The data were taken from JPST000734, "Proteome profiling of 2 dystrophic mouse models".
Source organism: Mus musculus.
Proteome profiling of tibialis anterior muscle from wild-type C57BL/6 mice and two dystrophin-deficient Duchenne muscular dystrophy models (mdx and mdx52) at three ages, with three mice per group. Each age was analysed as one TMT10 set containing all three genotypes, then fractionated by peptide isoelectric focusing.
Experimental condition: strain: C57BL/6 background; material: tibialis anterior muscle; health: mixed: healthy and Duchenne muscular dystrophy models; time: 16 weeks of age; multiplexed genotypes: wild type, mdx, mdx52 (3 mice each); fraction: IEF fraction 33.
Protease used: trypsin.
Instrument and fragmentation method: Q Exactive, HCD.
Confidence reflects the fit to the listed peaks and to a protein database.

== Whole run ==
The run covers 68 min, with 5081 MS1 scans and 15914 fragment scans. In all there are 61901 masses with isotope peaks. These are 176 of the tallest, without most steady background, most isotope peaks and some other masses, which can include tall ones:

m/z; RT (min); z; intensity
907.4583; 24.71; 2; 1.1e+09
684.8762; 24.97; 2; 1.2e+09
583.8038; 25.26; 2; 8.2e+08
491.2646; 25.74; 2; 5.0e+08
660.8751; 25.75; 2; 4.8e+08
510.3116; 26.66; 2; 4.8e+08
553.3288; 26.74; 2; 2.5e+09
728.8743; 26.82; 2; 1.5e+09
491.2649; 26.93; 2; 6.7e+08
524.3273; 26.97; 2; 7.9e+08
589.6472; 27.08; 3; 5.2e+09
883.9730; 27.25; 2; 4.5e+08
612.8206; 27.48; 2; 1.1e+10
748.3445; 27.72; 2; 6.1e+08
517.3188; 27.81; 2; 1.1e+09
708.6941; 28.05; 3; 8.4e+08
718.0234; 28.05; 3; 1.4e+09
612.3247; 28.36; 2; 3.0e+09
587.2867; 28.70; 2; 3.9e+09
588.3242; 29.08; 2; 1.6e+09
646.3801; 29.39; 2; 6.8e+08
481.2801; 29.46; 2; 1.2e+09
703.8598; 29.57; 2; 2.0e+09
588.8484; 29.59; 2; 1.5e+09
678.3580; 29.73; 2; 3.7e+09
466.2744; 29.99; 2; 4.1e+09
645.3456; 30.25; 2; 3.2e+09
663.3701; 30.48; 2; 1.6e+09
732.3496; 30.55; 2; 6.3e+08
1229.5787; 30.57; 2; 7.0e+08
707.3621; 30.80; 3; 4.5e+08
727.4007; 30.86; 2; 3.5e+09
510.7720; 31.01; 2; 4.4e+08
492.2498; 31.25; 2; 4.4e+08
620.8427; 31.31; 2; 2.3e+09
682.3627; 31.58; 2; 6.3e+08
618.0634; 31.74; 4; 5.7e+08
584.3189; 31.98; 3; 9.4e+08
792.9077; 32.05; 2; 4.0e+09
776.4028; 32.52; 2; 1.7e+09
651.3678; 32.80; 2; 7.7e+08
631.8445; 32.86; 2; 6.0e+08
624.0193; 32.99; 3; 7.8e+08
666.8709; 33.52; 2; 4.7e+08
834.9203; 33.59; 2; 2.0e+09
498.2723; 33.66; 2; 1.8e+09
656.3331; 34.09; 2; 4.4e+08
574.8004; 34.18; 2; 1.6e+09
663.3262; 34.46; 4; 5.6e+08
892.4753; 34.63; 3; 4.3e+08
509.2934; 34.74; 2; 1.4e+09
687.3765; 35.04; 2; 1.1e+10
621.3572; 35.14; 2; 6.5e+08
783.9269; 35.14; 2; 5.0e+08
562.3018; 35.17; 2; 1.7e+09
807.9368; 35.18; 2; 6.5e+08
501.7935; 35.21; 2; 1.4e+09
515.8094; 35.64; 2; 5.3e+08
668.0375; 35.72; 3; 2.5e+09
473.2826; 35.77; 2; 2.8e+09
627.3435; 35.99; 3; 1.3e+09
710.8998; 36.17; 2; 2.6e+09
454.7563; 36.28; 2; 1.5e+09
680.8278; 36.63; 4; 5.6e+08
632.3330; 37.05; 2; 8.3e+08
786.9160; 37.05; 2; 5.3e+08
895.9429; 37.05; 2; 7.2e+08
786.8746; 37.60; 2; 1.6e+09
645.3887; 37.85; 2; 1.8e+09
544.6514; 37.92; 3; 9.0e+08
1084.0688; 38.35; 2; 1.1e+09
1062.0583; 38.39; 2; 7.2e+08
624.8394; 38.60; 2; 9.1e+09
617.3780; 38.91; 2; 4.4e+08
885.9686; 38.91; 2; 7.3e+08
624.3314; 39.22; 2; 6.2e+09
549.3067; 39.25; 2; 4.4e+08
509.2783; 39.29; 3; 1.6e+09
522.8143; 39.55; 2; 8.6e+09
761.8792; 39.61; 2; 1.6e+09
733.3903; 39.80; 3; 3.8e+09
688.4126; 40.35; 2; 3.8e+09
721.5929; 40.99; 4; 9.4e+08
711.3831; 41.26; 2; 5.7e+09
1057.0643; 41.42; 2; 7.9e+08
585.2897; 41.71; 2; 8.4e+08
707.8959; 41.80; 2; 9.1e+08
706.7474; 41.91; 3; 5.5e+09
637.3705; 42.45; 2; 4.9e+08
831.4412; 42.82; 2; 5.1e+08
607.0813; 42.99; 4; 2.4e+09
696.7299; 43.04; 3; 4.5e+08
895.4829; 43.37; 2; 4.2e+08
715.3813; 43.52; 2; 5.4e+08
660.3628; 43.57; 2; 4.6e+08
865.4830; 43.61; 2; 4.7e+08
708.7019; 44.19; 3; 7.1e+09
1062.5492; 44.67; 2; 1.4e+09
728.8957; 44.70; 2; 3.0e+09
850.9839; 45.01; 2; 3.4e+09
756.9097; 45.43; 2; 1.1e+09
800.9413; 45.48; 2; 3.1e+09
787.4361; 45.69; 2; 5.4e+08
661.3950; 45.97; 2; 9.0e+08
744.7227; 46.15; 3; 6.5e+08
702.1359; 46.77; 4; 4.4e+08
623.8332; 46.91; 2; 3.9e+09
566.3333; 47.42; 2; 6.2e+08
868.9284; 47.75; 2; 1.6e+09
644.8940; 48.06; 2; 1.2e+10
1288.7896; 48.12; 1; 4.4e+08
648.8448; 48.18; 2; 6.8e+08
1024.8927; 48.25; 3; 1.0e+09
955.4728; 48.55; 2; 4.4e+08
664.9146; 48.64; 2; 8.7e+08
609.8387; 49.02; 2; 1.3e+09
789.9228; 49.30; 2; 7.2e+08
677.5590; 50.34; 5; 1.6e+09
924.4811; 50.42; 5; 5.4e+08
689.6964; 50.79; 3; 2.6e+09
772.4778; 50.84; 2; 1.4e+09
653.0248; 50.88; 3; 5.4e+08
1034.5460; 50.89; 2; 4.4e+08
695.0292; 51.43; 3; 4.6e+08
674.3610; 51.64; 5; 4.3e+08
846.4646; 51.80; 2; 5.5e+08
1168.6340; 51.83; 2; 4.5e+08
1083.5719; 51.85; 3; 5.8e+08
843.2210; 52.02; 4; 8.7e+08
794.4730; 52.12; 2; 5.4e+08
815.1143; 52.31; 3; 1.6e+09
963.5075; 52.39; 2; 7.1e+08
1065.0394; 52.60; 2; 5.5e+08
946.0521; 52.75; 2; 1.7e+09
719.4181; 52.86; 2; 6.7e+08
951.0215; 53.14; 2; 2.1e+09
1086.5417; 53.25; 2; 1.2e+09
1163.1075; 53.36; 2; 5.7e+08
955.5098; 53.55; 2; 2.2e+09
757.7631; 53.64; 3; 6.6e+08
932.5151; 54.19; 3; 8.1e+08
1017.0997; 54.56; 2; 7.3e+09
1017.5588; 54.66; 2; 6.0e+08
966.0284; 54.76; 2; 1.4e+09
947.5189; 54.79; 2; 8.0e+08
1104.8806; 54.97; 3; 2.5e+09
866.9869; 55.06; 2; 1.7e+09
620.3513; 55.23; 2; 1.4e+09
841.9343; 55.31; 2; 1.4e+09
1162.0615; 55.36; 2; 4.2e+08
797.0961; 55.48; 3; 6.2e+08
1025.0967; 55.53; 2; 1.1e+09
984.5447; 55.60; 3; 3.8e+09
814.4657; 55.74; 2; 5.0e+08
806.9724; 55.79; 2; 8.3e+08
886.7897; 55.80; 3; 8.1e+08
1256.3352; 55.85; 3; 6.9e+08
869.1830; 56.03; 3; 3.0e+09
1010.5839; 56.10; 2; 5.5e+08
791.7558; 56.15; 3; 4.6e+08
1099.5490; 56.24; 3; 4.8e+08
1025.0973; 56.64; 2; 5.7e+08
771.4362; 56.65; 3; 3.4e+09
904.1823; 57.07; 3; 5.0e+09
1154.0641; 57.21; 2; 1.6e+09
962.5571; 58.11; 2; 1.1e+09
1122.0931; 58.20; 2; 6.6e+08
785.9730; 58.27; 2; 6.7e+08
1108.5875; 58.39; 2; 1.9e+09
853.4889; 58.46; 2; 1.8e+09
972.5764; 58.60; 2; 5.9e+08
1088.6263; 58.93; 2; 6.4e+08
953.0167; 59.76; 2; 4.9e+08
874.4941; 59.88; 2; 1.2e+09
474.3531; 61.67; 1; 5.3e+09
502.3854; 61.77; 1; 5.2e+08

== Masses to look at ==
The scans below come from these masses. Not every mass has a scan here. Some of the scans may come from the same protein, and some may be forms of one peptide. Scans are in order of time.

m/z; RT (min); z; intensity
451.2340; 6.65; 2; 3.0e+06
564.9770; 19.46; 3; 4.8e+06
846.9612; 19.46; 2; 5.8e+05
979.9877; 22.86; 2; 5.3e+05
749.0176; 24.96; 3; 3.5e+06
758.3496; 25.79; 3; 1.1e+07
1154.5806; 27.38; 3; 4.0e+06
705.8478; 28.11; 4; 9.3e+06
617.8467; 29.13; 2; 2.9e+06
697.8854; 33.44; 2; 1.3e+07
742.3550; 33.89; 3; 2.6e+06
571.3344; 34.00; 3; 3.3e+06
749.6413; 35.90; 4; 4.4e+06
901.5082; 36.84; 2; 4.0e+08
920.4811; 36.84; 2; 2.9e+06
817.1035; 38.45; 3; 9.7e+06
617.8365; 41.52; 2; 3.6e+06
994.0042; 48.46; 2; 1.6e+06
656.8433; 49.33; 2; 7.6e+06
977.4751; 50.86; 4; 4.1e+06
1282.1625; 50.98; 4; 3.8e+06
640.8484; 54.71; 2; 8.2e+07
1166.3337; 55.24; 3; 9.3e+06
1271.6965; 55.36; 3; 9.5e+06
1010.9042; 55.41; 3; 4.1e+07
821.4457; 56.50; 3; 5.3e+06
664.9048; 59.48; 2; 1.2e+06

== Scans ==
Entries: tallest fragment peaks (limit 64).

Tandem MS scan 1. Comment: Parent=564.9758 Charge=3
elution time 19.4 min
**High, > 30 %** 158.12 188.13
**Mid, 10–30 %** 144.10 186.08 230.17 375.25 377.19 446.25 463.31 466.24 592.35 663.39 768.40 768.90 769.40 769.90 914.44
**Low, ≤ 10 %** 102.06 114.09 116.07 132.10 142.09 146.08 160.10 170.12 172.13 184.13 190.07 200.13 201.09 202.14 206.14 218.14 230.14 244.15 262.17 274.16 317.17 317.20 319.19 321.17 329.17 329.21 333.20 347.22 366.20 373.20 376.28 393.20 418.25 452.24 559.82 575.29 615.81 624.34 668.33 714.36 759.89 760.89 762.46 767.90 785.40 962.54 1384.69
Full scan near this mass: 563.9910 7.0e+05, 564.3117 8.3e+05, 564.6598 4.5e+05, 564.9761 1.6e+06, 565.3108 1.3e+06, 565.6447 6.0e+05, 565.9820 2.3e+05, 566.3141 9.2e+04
Candidates:
- [TMT6plex]-SEERAEVAESK[TMT6plex] 99%
Source protein: Tropomyosin beta chain (Tpm2, P58774)
Identified fragments: 230.17 = tag ion, 463.31 = y2, 663.39 = y4, 446.25 = b2, 592.35 = y3, 914.44 = b6-NH3, 466.24 = b6 2+, 624.34 = y9 2+, 102.06 = E immonium, 376.28 = y1, 366.20 = b4 2+, 575.29 = b3, 785.40 = b5-NH3, 762.46 = y5, 317.20 = b1, 615.81 = b9 2+, 714.36 = b4-NH3, 418.25 = a2, 559.82 = y8 2+, 962.54 = y7, 393.20 = b5-NH3 2+

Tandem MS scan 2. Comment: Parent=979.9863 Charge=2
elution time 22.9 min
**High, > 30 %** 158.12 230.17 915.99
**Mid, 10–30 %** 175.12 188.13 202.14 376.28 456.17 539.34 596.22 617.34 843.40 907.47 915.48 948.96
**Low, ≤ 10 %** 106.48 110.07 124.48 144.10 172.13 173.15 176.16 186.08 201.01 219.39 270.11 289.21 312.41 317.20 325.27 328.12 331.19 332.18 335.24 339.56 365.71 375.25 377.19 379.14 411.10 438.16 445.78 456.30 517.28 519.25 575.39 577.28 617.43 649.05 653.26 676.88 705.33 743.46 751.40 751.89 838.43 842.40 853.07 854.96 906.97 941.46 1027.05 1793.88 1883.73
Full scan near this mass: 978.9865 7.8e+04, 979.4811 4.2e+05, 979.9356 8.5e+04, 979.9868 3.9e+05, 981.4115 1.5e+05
Candidates: no reliable match

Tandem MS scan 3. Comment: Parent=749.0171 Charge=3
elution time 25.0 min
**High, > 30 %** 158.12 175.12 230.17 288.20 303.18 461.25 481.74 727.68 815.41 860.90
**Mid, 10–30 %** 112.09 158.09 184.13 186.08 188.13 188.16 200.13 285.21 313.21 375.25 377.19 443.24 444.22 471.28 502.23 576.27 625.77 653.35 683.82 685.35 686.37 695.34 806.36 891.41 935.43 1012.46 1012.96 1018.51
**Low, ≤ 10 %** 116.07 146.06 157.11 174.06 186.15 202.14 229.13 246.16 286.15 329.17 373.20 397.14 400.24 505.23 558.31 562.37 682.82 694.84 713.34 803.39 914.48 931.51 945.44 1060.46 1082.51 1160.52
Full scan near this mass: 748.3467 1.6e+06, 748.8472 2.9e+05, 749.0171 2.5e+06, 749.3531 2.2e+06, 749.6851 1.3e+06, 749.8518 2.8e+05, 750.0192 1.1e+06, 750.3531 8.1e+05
Candidates:
- [TMT6plex]-M[Oxidation]SASQEVW[Trp->Kynurenin]DRTEDQSAR 85%
- something else 15%
Source protein: Cardiomyopathy-associated protein 5 (Cmya5, Q70KF4)
Identified fragments: 461.25 = y4, 230.17 = tag ion, 175.12 = y1, 727.68 = precursor-CH4SO 3+, 481.74 = y8 2+, 815.41 = b6-CH4SO, 158.09 = y1-NH3, 686.37 = b5-CH4SO, 443.24 = y4-H2O, 891.41 = y15 2+, 806.36 = y7, 471.28 = b3-CH4SO, 683.82 = y11 2+, 576.27 = y5, 444.22 = y4-NH3, 625.77 = y10-NH3 2+, 112.09 = R-NH3 immonium, 502.23 = DRTE internal, 558.31 = b4-CH4SO, 400.24 = b2-CH4SO, 229.13 = y2-NH3, 1060.46 = y9-NH3, 914.48 = b7-CH4SO, 945.44 = y8-NH3, 246.16 = y2, 157.11 = y1-H2O

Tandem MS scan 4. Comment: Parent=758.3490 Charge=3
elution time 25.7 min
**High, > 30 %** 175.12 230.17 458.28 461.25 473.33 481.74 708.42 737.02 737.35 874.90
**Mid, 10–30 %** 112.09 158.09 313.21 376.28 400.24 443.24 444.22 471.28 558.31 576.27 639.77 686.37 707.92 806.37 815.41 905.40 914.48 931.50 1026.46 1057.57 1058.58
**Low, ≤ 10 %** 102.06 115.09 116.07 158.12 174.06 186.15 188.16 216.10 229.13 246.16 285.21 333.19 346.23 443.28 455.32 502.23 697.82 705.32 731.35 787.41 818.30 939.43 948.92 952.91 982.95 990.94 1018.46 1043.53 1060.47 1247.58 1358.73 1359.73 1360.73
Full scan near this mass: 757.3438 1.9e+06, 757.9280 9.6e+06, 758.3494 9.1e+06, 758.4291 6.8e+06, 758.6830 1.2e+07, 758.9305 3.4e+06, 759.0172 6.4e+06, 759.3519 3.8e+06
Against scan 3, the neutral mass is about 28.00 Da heavier. Recurring here: scan 3's y1, y2, y4, y5, y7 and y8 2+. Shifted by that mass, divided by the ion's charge: that scan's y11 2+ to 697.82, y15 2+ to 905.40.
Candidates:
- [TMT6plex]-M[Oxidation]SASQEVW[Dioxidation]DRTEDQSAR 85%
- something else 15%
Source protein: Cardiomyopathy-associated protein 5 (Cmya5, Q70KF4)
Identified fragments: 461.25 = y4, 230.17 = tag ion, 737.35 = precursor-CH4SO 3+ isotope, 175.12 = y1, 737.02 = precursor-CH4SO 3+, 481.74 = y8 2+, 639.77 = y10-NH3 2+, 815.41 = b6-CH4SO, 158.09 = y1-NH3, 443.24 = y4-H2O, 471.28 = b3-CH4SO, 576.27 = y5, 686.37 = b5-CH4SO, 806.37 = y7, 914.48 = b7-CH4SO, 444.22 = y4-NH3, 905.40 = y15 2+, 112.09 = R-NH3 immonium, 558.31 = b4-CH4SO, 400.24 = b2-CH4SO, 697.82 = y11 2+, 948.92 = y16 2+, 502.23 = DRTE internal, 246.16 = y2, 705.32 = y6, 333.19 = y3, 1247.58 = b9-CH4SO, 229.13 = y2-NH3, 1060.47 = y9-NH3, 102.06 = E immonium

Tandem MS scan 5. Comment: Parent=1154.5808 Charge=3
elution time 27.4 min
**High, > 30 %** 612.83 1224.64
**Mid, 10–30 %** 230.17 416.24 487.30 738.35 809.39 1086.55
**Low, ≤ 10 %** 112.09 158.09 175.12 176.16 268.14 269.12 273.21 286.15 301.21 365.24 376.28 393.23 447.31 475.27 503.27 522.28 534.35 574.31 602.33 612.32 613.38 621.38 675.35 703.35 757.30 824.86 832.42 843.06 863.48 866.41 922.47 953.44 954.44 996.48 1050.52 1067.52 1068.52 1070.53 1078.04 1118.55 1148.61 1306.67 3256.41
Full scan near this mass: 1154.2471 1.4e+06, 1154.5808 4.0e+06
Candidates: unassigned

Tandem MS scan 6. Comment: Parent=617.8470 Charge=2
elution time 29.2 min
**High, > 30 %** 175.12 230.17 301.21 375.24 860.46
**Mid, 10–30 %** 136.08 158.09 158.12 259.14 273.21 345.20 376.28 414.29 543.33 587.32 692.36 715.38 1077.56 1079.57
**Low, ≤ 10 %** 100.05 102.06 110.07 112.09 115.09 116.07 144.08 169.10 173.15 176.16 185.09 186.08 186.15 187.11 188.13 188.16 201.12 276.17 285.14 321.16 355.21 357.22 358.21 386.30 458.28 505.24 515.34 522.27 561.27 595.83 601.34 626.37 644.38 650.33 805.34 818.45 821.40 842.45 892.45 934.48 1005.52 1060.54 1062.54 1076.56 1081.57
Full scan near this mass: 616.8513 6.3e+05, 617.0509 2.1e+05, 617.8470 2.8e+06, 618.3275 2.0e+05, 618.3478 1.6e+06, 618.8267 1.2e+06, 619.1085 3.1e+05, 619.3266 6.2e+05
Candidates:
- [TMT6plex]-AIETTDVTR 99%
Source protein: Ubiquitin carboxyl-terminal hydrolase 47 (Usp47, Q8BY87)
Identified fragments: 230.17 = tag ion, 175.12 = y1, 375.24 = y3, 860.46 = b6, 301.21 = b1, 543.33 = b3, 414.29 = b2, 273.21 = a1, 158.09 = y1-NH3, 259.14 = y2-NH3, 692.36 = y6, 934.48 = y8, 644.38 = b4, 201.12 = VT internal, 276.17 = y2, 386.30 = a2, 112.09 = R-NH3 immonium, 102.06 = E immonium, 821.40 = y7, 515.34 = a3, 357.22 = y3-H2O, 358.21 = y3-NH3, 842.45 = b6-H2O, 626.37 = b4-H2O
Likely interfering peptide: [TMT6plex]-DLEQPSYR/2 at m/z 618.83, with 458.28 = b2, 522.27 = y4, 587.32 = b3, 650.33 = y5, 715.38 = b4, 892.45 = y7

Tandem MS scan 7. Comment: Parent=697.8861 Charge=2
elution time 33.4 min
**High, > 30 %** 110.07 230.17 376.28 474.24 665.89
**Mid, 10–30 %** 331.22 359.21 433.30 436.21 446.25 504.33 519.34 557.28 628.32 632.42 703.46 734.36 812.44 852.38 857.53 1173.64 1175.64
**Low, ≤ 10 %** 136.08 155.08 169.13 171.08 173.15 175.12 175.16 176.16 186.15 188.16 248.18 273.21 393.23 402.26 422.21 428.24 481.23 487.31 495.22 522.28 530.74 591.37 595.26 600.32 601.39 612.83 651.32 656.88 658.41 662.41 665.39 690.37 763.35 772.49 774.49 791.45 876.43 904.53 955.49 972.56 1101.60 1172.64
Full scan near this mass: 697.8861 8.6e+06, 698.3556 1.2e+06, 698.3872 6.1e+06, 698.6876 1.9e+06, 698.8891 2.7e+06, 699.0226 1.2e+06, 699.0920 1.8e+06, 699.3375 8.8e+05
Candidates:
- [TMT6plex]-EDM[Oxidation]AALE[Methyl]K[TMT6plex] 90%
Source protein: Tubulin alpha-1A chain (Tuba1a, P68369) (or a close relative)
Identified fragments: 665.89 = precursor-CH4SO 2+, 230.17 = tag ion, 474.24 = b2, 376.28 = y1, 519.34 = y2, 857.53 = y6-CH4SO, 359.21 = b1, 446.25 = a2, 331.22 = a1, 628.32 = b4-CH4SO, 812.44 = b6-CH4SO, 632.42 = y3, 703.46 = y4, 557.28 = b3-CH4SO, 774.49 = y5, 955.49 = b7-CH4SO, 972.56 = y7-CH4SO, 763.35 = b5, 876.43 = b6

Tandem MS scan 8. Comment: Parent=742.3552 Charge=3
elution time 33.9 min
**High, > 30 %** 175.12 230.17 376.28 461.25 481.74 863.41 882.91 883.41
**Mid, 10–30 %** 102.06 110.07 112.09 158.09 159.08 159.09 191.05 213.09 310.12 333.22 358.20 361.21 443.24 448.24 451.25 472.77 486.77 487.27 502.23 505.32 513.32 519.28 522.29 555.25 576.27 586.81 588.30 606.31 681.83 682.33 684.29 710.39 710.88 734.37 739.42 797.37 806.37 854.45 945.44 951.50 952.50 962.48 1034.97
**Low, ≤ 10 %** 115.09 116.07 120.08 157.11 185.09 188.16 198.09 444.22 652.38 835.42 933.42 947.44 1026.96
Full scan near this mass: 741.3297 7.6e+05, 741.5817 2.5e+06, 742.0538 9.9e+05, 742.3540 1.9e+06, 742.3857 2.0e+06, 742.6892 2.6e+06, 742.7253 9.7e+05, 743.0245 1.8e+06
Against scan 3, this peptide measures about 19.99 Da lighter. The peaks in common include that scan's y1, y4, y5, y7 and y8 2+.
Candidates:
- [TMT6plex]-MSASQEVWDRTEDQSAR 99%
Source protein: Cardiomyopathy-associated protein 5 (Cmya5, Q70KF4)
Identified fragments: 230.17 = tag ion, 461.25 = y4, 175.12 = y1, 883.41 = b13 2+ isotope, 863.41 = b6, 481.74 = y8 2+, 882.91 = b13 2+, 158.09 = y1-NH3, 159.09 = W immonium, 443.24 = y4-H2O, 734.37 = b5, 519.28 = b3, 606.31 = b4, 962.48 = b7, 448.24 = b2, 361.21 = b1, 102.06 = E immonium, 112.09 = R-NH3 immonium, 806.37 = y7, 502.23 = DRTE internal, 576.27 = y5, 333.22 = a1, 682.33 = y11 2+ isotope, 681.83 = y11 2+, 588.30 = b4-H2O, 159.08 = SA internal, 444.22 = y4-NH3, 157.11 = y1-H2O, 835.42 = a6

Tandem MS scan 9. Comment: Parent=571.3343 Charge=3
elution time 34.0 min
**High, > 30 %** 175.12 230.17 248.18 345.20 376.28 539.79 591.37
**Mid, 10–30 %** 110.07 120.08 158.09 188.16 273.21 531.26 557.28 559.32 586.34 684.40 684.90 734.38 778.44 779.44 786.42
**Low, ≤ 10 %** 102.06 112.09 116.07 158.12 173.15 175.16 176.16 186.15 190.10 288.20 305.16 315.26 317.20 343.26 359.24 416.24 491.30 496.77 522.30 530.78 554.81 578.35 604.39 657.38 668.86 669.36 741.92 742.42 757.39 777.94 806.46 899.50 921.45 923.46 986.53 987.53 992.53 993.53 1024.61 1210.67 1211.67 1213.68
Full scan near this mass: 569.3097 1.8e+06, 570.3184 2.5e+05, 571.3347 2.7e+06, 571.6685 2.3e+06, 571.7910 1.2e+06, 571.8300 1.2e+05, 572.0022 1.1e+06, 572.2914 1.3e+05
Candidates:
- [TMT6plex]-N[Deamidated]ADGYK[TMT6plex]LDK[TMT6plex] 99%
Source protein: Eukaryotic translation initiation factor 3 subunit B (Eif3b, Q8JZQ9)
Identified fragments: 345.20 = b1, 230.17 = tag ion, 376.28 = y1, 591.37 = y6 2+, 684.90 = y8 2+ isotope, 531.26 = b3, 684.40 = y8 2+, 491.30 = y2, 669.36 = b8 2+ isotope, 604.39 = y3, 317.20 = a1, 668.86 = b8 2+, 416.24 = b2, 554.81 = b6 2+, 578.35 = GYK[TMT6plex] internal

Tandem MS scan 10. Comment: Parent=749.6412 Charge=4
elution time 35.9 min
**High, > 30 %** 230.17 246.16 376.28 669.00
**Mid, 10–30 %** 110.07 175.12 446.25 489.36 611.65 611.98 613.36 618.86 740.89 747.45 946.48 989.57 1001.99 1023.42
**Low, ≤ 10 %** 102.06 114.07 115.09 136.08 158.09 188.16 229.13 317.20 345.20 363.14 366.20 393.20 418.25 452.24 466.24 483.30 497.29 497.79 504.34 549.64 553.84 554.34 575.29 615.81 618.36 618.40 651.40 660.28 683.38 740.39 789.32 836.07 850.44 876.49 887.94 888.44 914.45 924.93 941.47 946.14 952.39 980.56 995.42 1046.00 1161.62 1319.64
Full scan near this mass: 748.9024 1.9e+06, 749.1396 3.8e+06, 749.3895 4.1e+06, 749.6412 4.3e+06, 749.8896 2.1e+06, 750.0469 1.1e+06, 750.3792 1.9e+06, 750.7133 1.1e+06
Compared with scan 1, this peptide measures about 1302.63 Da heavier. Shared peaks include that scan's b1, b2, b3, b4 2+, b6 2+, b9 2+ and y1.
Candidates:
- [TMT6plex]-SEERAEVAESK[TMT6plex]C[Carbamidomethyl]GDLEEELK[TMT6plex] 99%
Source protein: Tropomyosin beta chain (Tpm2, P58774)
Identified fragments: 230.17 = tag ion, 376.28 = y1, 489.36 = y2, 989.57 = y6, 446.25 = b2, 747.45 = y4, 946.48 = b13 2+, 366.20 = b4 2+, 466.24 = b6 2+, 618.40 = y3, 914.45 = b6-NH3, 876.49 = y5, 615.81 = b9 2+, 418.25 = a2, 1161.62 = y8, 575.29 = b3, 102.06 = E immonium, 317.20 = b1, 393.20 = b5-NH3 2+

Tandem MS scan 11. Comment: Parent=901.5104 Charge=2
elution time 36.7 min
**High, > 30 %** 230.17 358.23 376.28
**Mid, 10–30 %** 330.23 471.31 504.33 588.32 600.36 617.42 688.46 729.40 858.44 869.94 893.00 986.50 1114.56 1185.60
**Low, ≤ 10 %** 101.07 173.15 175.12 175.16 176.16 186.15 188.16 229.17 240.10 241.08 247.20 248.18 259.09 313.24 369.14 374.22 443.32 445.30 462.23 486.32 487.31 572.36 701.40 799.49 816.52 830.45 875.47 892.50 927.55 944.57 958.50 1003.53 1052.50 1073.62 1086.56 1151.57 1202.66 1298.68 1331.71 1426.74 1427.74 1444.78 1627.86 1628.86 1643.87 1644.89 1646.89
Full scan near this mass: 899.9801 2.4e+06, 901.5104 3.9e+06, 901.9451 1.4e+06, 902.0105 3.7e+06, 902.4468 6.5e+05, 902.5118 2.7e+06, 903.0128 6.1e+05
Candidates:
- [TMT6plex]-QLEEEQQALQK[TMT6plex] 99%
Source protein: Tropomyosin beta chain (Tpm2, P58774)
Identified fragments: 230.17 = tag ion, 358.23 = b1, 376.28 = y1, 600.36 = b3, 504.33 = y2, 330.23 = a1, 471.31 = b2, 617.42 = y3, 729.40 = b4, 858.44 = b5, 688.46 = y4, 986.50 = b6, 893.00 = precursor-NH3 2+, 1114.56 = b7, 1185.60 = b8, 443.32 = a2, 487.31 = y2-NH3, 572.36 = a3, 1298.68 = b9, 816.52 = y5, 944.57 = y6, 1444.78 = y10, 486.32 = y2-H2O, 701.40 = a4, 927.55 = y6-NH3, 1202.66 = y8, 830.45 = a5, 799.49 = y5-NH3, 1073.62 = y7, 1331.71 = y9, 1427.74 = b10 isotope, 892.50 = precursor-H2O 2+, 241.08 = EE-H2O internal, 958.50 = a6, 1426.74 = b10, 1086.56 = a7, 259.09 = EE internal, 101.07 = Q immonium

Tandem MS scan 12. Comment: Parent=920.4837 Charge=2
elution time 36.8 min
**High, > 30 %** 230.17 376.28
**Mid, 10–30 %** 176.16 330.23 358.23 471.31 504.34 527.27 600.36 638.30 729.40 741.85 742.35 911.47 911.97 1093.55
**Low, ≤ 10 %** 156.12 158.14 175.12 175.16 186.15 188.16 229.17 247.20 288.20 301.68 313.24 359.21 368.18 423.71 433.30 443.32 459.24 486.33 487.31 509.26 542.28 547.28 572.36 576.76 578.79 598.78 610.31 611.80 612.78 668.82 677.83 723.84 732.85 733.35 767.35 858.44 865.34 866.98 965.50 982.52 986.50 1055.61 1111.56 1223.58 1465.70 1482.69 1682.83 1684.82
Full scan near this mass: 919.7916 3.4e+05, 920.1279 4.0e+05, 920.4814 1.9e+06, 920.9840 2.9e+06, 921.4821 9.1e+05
Candidates: none found

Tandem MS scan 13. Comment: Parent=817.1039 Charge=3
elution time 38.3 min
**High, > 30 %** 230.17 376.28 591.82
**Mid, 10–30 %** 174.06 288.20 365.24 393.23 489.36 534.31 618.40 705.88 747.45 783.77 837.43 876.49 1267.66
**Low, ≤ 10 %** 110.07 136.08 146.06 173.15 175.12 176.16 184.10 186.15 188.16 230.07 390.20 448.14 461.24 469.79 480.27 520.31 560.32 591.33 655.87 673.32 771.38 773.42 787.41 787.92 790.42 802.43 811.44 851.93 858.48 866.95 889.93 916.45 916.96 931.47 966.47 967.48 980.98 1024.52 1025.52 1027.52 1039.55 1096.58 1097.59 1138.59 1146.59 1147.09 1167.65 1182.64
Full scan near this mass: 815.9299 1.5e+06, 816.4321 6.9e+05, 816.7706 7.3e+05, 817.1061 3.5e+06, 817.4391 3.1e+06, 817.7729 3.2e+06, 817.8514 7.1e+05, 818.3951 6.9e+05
Candidates:
- [TMT6plex]-YSTK[TMT6plex]EDK[Succinyl]YEEEIK[TMT6plex] 90%
Source protein: Tropomyosin beta chain (Tpm2, P58774)
Identified fragments: 230.17 = tag ion, 591.82 = b6 2+, 376.28 = y1, 489.36 = y2, 393.23 = b1, 747.45 = y4, 618.40 = y3, 705.88 = b7 2+, 876.49 = y5, 534.31 = b5 2+, 1267.66 = y7, 365.24 = a1, 916.96 = b10 2+ isotope, 851.93 = b9 2+, 480.27 = b2, 1039.55 = y6, 916.45 = b10 2+, 980.98 = b11 2+, 1182.64 = b6, 787.92 = b8 2+ isotope, 469.79 = b4 2+, 136.08 = Y immonium, 787.41 = b8 2+, 858.48 = y5-H2O

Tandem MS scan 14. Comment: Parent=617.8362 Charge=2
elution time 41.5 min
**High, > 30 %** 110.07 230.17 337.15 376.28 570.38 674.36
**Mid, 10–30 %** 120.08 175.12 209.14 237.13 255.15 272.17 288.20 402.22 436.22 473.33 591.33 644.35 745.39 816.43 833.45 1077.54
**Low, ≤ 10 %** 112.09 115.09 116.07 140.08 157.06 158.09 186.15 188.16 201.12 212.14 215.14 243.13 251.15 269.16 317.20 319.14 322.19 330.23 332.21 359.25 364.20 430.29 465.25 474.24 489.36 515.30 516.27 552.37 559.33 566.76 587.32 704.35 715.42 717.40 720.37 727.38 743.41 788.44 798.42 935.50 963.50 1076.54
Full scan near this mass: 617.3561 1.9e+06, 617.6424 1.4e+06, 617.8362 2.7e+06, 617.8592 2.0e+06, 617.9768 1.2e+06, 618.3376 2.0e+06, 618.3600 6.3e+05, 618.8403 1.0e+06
Candidates:
- [TMT6plex]-GDLETAFPR 99%
Source protein: 43 kDa receptor-associated protein of the synapse (Rapsn, P12672)
Identified fragments: 230.17 = tag ion, 175.12 = y1, 255.15 = y2-NH3, 402.22 = b2, 745.39 = b5, 120.08 = F immonium, 644.35 = b4, 816.43 = b6, 833.45 = y7, 591.33 = y5, 272.17 = y2, 158.09 = y1-NH3, 727.38 = b5-H2O, 515.30 = b3, 112.09 = R-NH3 immonium, 963.50 = b7, 798.42 = b6-H2O, 935.50 = a7, 788.44 = a6, 717.40 = a5, 720.37 = y6

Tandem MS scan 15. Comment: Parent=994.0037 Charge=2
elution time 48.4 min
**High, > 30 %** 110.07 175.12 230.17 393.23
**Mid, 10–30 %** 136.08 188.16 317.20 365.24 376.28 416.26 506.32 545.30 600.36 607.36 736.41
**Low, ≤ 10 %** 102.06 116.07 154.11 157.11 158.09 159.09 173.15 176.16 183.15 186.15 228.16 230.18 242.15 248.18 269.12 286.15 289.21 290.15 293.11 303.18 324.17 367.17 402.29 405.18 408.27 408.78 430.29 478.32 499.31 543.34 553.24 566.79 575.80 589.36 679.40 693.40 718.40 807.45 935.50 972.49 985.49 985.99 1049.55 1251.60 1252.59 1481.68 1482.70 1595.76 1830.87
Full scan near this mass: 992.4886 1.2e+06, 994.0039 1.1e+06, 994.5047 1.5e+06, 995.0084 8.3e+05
Candidates:
- [TMT6plex]-YLTEAQNTYEELQR 99%
Source protein: DNA polymerase subunit gamma-1 (Polg, P54099)
Identified fragments: 230.17 = tag ion, 393.23 = b1, 175.12 = y1, 365.24 = a1, 506.32 = b2, 136.08 = Y immonium, 736.41 = b4, 416.26 = y3, 607.36 = b3, 545.30 = y4, 935.50 = b6, 478.32 = a2, 158.09 = y1-NH3, 807.45 = b5, 1251.60 = y10, 286.15 = y2-NH3, 589.36 = b3-H2O, 293.11 = YE internal, 242.15 = LQ internal, 718.40 = b4-H2O, 157.11 = y1-H2O, 985.49 = precursor-NH3 2+, 102.06 = E immonium, 1481.68 = y12, 1049.55 = b7, 303.18 = y2

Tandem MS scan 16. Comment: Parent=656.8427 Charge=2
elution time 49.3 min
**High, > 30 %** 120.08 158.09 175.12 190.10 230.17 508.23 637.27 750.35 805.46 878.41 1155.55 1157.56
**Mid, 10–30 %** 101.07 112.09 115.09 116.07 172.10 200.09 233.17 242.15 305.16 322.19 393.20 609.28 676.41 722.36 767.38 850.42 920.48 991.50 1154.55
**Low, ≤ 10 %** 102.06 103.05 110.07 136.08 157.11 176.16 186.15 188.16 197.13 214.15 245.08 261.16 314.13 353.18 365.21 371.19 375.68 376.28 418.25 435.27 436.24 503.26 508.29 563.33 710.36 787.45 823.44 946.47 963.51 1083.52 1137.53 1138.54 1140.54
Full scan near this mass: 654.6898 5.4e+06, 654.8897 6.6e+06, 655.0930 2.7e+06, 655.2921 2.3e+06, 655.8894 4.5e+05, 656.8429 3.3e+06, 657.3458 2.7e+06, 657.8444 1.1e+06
Candidates:
- [TMT6plex]-M[Dioxidation]DELQLFR 90%
Source protein: Transitional endoplasmic reticulum ATPase (Vcp, Q01853)
Identified fragments: 175.12 = y1, 637.27 = b3, 878.41 = b5, 120.08 = F immonium, 508.23 = b2, 230.17 = tag ion, 750.35 = b4, 805.46 = y6, 158.09 = y1-NH3, 305.16 = y2-NH3, 676.41 = y5, 393.20 = b1, 101.07 = Q immonium, 991.50 = b6, 850.42 = a5, 609.28 = a3, 112.09 = R-NH3 immonium, 233.17 = LF-CO internal, 322.19 = y2, 242.15 = LQ internal, 722.36 = a4, 920.48 = y7, 418.25 = y3-NH3, 435.27 = y3, 245.08 = DE internal, 353.18 = ELQ-H2O internal, 365.21 = a1, 563.33 = y4, 157.11 = y1-H2O, 963.51 = a6, 261.16 = LF internal, 787.45 = y6-H2O, 214.15 = LQ-CO internal, 371.19 = ELQ internal, 102.06 = E immonium

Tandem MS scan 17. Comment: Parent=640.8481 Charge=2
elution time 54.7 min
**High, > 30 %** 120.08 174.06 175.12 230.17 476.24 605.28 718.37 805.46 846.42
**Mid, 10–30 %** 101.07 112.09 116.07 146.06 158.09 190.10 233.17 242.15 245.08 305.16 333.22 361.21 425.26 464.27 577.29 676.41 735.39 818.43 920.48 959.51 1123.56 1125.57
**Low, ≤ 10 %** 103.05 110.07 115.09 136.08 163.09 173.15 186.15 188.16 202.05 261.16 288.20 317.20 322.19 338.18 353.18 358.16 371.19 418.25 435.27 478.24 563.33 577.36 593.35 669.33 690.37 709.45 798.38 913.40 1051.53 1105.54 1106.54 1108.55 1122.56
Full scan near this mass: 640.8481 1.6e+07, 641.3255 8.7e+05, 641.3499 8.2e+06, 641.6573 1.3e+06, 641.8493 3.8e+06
Against scan 16, this peptide measures about 31.99 Da lighter. Recurring here: scan 16's y1, y2, y3, y4, y5, y6 and y7. Moved by the same mass: that scan's b1 to 361.21, b2 to 476.24, b3 to 605.28, b4 to 718.37, b5 to 846.42.
Candidates:
- [TMT6plex]-MDELQLFR 99%
Source protein: Transitional endoplasmic reticulum ATPase (Vcp, Q01853)
Identified fragments: 175.12 = y1, 605.28 = b3, 230.17 = tag ion, 120.08 = F immonium, 476.24 = b2, 846.42 = b5, 718.37 = b4, 805.46 = y6, 158.09 = y1-NH3, 676.41 = y5, 305.16 = y2-NH3, 361.21 = b1, 959.51 = b6, 245.08 = DE internal, 101.07 = Q immonium, 242.15 = LQ internal, 818.43 = a5, 577.29 = a3, 920.48 = y7, 112.09 = R-NH3 immonium, 333.22 = a1, 233.17 = LF-CO internal, 435.27 = y3, 418.25 = y3-NH3, 690.37 = a4, 322.19 = y2, 353.18 = ELQ-H2O internal, 261.16 = LF internal, 371.19 = ELQ internal, 563.33 = y4, 358.16 = DEL internal

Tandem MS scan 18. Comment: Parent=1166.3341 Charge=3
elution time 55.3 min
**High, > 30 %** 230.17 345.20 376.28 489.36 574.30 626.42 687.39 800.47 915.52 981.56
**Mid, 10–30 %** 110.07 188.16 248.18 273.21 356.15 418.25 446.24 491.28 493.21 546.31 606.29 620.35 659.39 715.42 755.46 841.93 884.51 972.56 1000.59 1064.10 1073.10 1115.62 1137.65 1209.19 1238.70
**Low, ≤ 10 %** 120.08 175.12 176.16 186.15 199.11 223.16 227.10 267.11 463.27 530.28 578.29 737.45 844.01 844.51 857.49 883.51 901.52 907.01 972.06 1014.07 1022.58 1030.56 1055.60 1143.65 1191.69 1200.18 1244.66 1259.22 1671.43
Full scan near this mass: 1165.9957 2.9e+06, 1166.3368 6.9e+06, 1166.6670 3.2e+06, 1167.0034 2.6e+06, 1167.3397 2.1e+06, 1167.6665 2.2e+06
Candidates:
- [TMT6plex]-DTQLITVDEK[TMT6plex]LDITTLTGVPEEHIK[TMT6plex] via the M+1 peak 99%
Source protein: NADH dehydrogenase [ubiquinone] iron-sulfur protein 4, mitochondrial (Ndufs4, Q9CXZ1)
Identified fragments: 981.56 = y6, 915.52 = b12 2+, 376.28 = y1, 230.17 = tag ion, 574.30 = b3, 345.20 = b1, 489.36 = y2, 687.39 = b4, 800.47 = b5, 626.42 = y3, 110.07 = H immonium, 1115.62 = b8, 659.39 = a4, 446.24 = b2, 546.31 = a3, 755.46 = y4, 972.56 = b13 2+ isotope, 1137.65 = y8, 1238.70 = y9, 493.21 = PEEH internal, 491.28 = y6 2+, 1073.10 = b15 2+, 715.42 = DEK[TMT6plex]L internal, 1000.59 = b7, 606.29 = PEEHI internal, 356.15 = PEE internal, 1064.10 = b15-H2O 2+, 418.25 = a2, 884.51 = y5, 883.51 = b6-H2O, 1014.07 = b14-NH3 2+, 972.06 = b13 2+, 901.52 = b6, 1244.66 = b9, 1200.18 = b18-NH3 2+, 737.45 = y4-H2O, 227.10 = PE internal, 1022.58 = b14 2+, 199.11 = PE-CO internal, 267.11 = EH internal

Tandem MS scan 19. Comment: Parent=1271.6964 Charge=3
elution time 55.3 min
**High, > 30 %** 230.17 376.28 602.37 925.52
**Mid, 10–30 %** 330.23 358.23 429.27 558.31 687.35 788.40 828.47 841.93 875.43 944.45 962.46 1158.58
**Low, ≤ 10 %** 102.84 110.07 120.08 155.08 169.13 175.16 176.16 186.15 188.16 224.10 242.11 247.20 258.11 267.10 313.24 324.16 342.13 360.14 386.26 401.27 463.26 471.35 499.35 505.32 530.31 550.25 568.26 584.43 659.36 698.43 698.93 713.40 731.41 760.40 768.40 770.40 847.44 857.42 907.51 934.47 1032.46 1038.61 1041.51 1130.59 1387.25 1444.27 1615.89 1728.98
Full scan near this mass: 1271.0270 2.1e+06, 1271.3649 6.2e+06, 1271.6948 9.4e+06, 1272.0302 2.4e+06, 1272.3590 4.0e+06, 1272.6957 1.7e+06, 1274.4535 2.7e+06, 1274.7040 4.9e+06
Candidates:
- [TMT6plex]-QAEETSSPVPGSFLSGEQELIK[TMT6plex]LPPEPEK[TMT6plex] via the M+2 peak 98%
Source protein: Cardiomyopathy-associated protein 5 (Cmya5, Q70KF4)
Identified fragments: 925.52 = y6, 602.37 = y3, 230.17 = tag ion, 376.28 = y1, 358.23 = b1, 558.31 = b3, 1158.58 = b9, 687.35 = b4, 828.47 = y5, 944.45 = b7-H2O, 962.46 = b7, 429.27 = b2, 330.23 = a1, 788.40 = b5, 875.43 = b6, 1038.61 = y7, 342.13 = EET-H2O internal, 857.42 = b6-H2O, 731.41 = y4, 713.40 = y4-H2O, 471.35 = IK[TMT6plex] internal, 224.10 = PGS-H2O internal, 1130.59 = a9, 324.16 = PPE internal, 463.26 = y6 2+, 659.36 = a4, 1041.51 = b8-H2O, 934.47 = a7, 242.11 = PGS internal, 505.32 = y2, 584.43 = LIK[TMT6plex] internal, 698.93 = y8 2+ isotope, 698.43 = y8 2+, 120.08 = F immonium, 530.31 = a3, 847.44 = a6, 760.40 = a5, 1387.25 = b22 2+, 401.27 = a2, 155.08 = PG internal, 907.51 = y6-H2O, 258.11 = EQ internal, 360.14 = EET internal, 550.25 = PPEPE internal

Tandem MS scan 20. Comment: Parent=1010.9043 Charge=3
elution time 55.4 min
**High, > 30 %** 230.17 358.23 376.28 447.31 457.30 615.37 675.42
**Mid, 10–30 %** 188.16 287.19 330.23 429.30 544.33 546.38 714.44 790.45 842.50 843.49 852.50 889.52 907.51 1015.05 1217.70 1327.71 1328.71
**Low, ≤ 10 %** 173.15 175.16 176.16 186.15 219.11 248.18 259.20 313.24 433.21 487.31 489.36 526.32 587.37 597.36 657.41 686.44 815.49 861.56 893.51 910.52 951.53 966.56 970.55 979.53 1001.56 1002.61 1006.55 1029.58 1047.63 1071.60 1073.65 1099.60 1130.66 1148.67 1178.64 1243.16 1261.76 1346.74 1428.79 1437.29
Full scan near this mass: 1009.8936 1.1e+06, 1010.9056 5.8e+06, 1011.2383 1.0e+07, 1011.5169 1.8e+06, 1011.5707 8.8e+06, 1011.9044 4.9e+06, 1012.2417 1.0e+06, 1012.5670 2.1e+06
Candidates:
- [TMT6plex]-GAVSAVQQELDK[TMT6plex]ESGALVDEVAK[TMT6plex] 99%
Source protein: Methionine aminopeptidase 2 (Metap2, O08663)
Identified fragments: 230.17 = tag ion, 376.28 = y1, 447.31 = y2, 358.23 = b2, 615.37 = b5, 675.42 = y4, 457.30 = b3, 544.33 = b4, 852.50 = y12 2+, 714.44 = b6, 330.23 = a2, 546.38 = y3, 287.19 = b1, 790.45 = y5, 1328.71 = b11 isotope, 1327.71 = b11, 843.49 = y12-H2O 2+, 429.30 = a3, 842.50 = b7, 889.52 = y6, 1015.05 = b16 2+, 1217.70 = y10, 907.51 = b13 2+, 979.53 = b15 2+, 587.37 = a5, 970.55 = b8, 1099.60 = b9, 1071.60 = b17 2+, 657.41 = y4-H2O, 1178.64 = b19 2+, 597.36 = b5-H2O, 1002.61 = y7, 1130.66 = y9, 259.20 = a1, 526.32 = b4-H2O, 686.44 = a6, 966.56 = y14 2+, 487.31 = K[TMT6plex]E internal, 1346.74 = y11, 1243.16 = b20 2+, 1073.65 = y8

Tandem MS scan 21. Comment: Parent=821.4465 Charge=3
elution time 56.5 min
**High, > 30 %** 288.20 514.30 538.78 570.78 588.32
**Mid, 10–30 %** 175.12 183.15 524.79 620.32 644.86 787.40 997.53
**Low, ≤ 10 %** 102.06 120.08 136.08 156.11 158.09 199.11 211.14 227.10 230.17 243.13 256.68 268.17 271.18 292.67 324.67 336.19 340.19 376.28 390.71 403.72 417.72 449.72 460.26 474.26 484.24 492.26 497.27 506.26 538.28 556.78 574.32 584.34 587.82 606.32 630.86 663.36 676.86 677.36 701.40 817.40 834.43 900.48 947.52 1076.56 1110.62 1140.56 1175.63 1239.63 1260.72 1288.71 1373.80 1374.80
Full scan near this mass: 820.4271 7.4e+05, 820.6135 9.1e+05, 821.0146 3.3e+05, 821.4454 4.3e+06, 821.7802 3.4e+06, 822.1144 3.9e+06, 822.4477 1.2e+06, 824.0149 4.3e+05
Candidates:
- [TMT6plex]-M[Oxidation]RDSYIEVLLPLGTDPELR 99%
Source protein: Acyl-coenzyme A thioesterase 9, mitochondrial (Acot9, Q9R0X4)
Identified fragments: 514.30 = y4, 288.20 = y2, 570.78 = b7 2+, 620.32 = b8 2+, 997.53 = y9, 183.15 = LP-CO internal, 175.12 = y1, 787.40 = y7, 230.17 = tag ion, 1076.56 = b7-CH4SO, 677.36 = b9 2+ isotope, 676.86 = b9 2+, 497.27 = y4-NH3, 211.14 = LP internal, 227.10 = PE internal, 484.24 = PLGTD internal, 900.48 = y8, 1175.63 = b8-CH4SO, 1140.56 = b7, 271.18 = y2-NH3, 136.08 = Y immonium, 158.09 = y1-NH3, 340.19 = PEL internal, 1288.71 = b9-CH4SO, 199.11 = PE-CO internal, 324.67 = b3 2+, 1110.62 = y10, 506.26 = b6 2+, 1239.63 = b8, 834.43 = b5-CH4SO, 243.13 = IE internal, 449.72 = b5 2+, 947.52 = b6-CH4SO, 584.34 = b3-CH4SO, 102.06 = E immonium, 268.17 = PLG internal

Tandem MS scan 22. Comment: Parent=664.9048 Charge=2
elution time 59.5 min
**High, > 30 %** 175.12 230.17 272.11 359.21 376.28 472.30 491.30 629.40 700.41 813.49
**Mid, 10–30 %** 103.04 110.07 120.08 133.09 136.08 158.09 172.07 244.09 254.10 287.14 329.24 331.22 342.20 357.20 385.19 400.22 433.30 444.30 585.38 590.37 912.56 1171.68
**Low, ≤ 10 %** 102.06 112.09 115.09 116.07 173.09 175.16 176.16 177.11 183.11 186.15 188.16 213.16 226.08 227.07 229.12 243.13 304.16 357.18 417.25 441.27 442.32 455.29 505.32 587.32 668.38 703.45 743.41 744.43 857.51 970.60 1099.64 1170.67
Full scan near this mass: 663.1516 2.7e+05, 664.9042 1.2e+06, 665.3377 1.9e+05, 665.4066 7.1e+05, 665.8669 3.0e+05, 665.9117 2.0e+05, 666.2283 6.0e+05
Candidates: no reliable match

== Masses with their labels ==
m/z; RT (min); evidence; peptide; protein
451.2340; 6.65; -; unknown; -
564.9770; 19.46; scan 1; [TMT6plex]-SEERAEVAESK[TMT6plex]; Tpm2
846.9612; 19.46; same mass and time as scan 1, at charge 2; [TMT6plex]-SEERAEVAESK[TMT6plex]; Tpm2
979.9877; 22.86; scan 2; unknown; -
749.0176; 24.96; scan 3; [TMT6plex]-M[Oxidation]SASQEVW[Trp->Kynurenin]DRTEDQSAR; Cmya5
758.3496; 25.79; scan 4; [TMT6plex]-M[Oxidation]SASQEVW[Dioxidation]DRTEDQSAR; Cmya5
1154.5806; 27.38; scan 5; unknown; -
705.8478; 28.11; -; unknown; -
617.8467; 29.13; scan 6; [TMT6plex]-AIETTDVTR; Usp47
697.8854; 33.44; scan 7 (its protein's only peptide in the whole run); [TMT6plex]-EDM[Oxidation]AALE[Methyl]K[TMT6plex]; Tuba1a (or a close relative) (rests on one peptide)
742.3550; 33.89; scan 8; [TMT6plex]-MSASQEVWDRTEDQSAR; Cmya5
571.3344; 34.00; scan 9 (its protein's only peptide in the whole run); [TMT6plex]-N[Deamidated]ADGYK[TMT6plex]LDK[TMT6plex]; Eif3b (rests on one peptide)
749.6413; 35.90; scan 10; [TMT6plex]-SEERAEVAESK[TMT6plex]C[Carbamidomethyl]GDLEEELK[TMT6plex]; Tpm2
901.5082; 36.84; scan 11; [TMT6plex]-QLEEEQQALQK[TMT6plex]; Tpm2
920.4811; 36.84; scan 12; unknown; -
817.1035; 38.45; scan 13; [TMT6plex]-YSTK[TMT6plex]EDK[Succinyl]YEEEIK[TMT6plex]; Tpm2
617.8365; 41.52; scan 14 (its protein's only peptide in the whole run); [TMT6plex]-GDLETAFPR; Rapsn (rests on one peptide)
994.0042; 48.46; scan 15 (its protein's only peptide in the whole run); [TMT6plex]-YLTEAQNTYEELQR; Polg (rests on one peptide)
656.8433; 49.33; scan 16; [TMT6plex]-M[Dioxidation]DELQLFR; Vcp
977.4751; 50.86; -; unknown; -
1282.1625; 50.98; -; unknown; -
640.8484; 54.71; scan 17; [TMT6plex]-MDELQLFR; Vcp
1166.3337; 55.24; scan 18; [TMT6plex]-DTQLITVDEK[TMT6plex]LDITTLTGVPEEHIK[TMT6plex] via the M+1 peak; Ndufs4
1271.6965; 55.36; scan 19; [TMT6plex]-QAEETSSPVPGSFLSGEQELIK[TMT6plex]LPPEPEK[TMT6plex] via the M+2 peak; Cmya5
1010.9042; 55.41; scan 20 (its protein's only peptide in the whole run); [TMT6plex]-GAVSAVQQELDK[TMT6plex]ESGALVDEVAK[TMT6plex]; Metap2 (rests on one peptide)
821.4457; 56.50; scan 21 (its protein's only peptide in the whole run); [TMT6plex]-M[Oxidation]RDSYIEVLLPLGTDPELR; Acot9 (rests on one peptide)
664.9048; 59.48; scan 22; unknown; -

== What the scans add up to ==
- Scans 1, 10, 11 and 13: 4 peptides of Tropomyosin beta chain (Tpm2, P58774). These scans cover residues 38-48, 179-198 and 214-226 of its 284 residues.
- Scans 3, 4, 8 and 19: 2 peptides of Cardiomyopathy-associated protein 5 (Cmya5, Q70KF4). These scans cover residues 1654-1682 and 3147-3163 of its 3739 residues.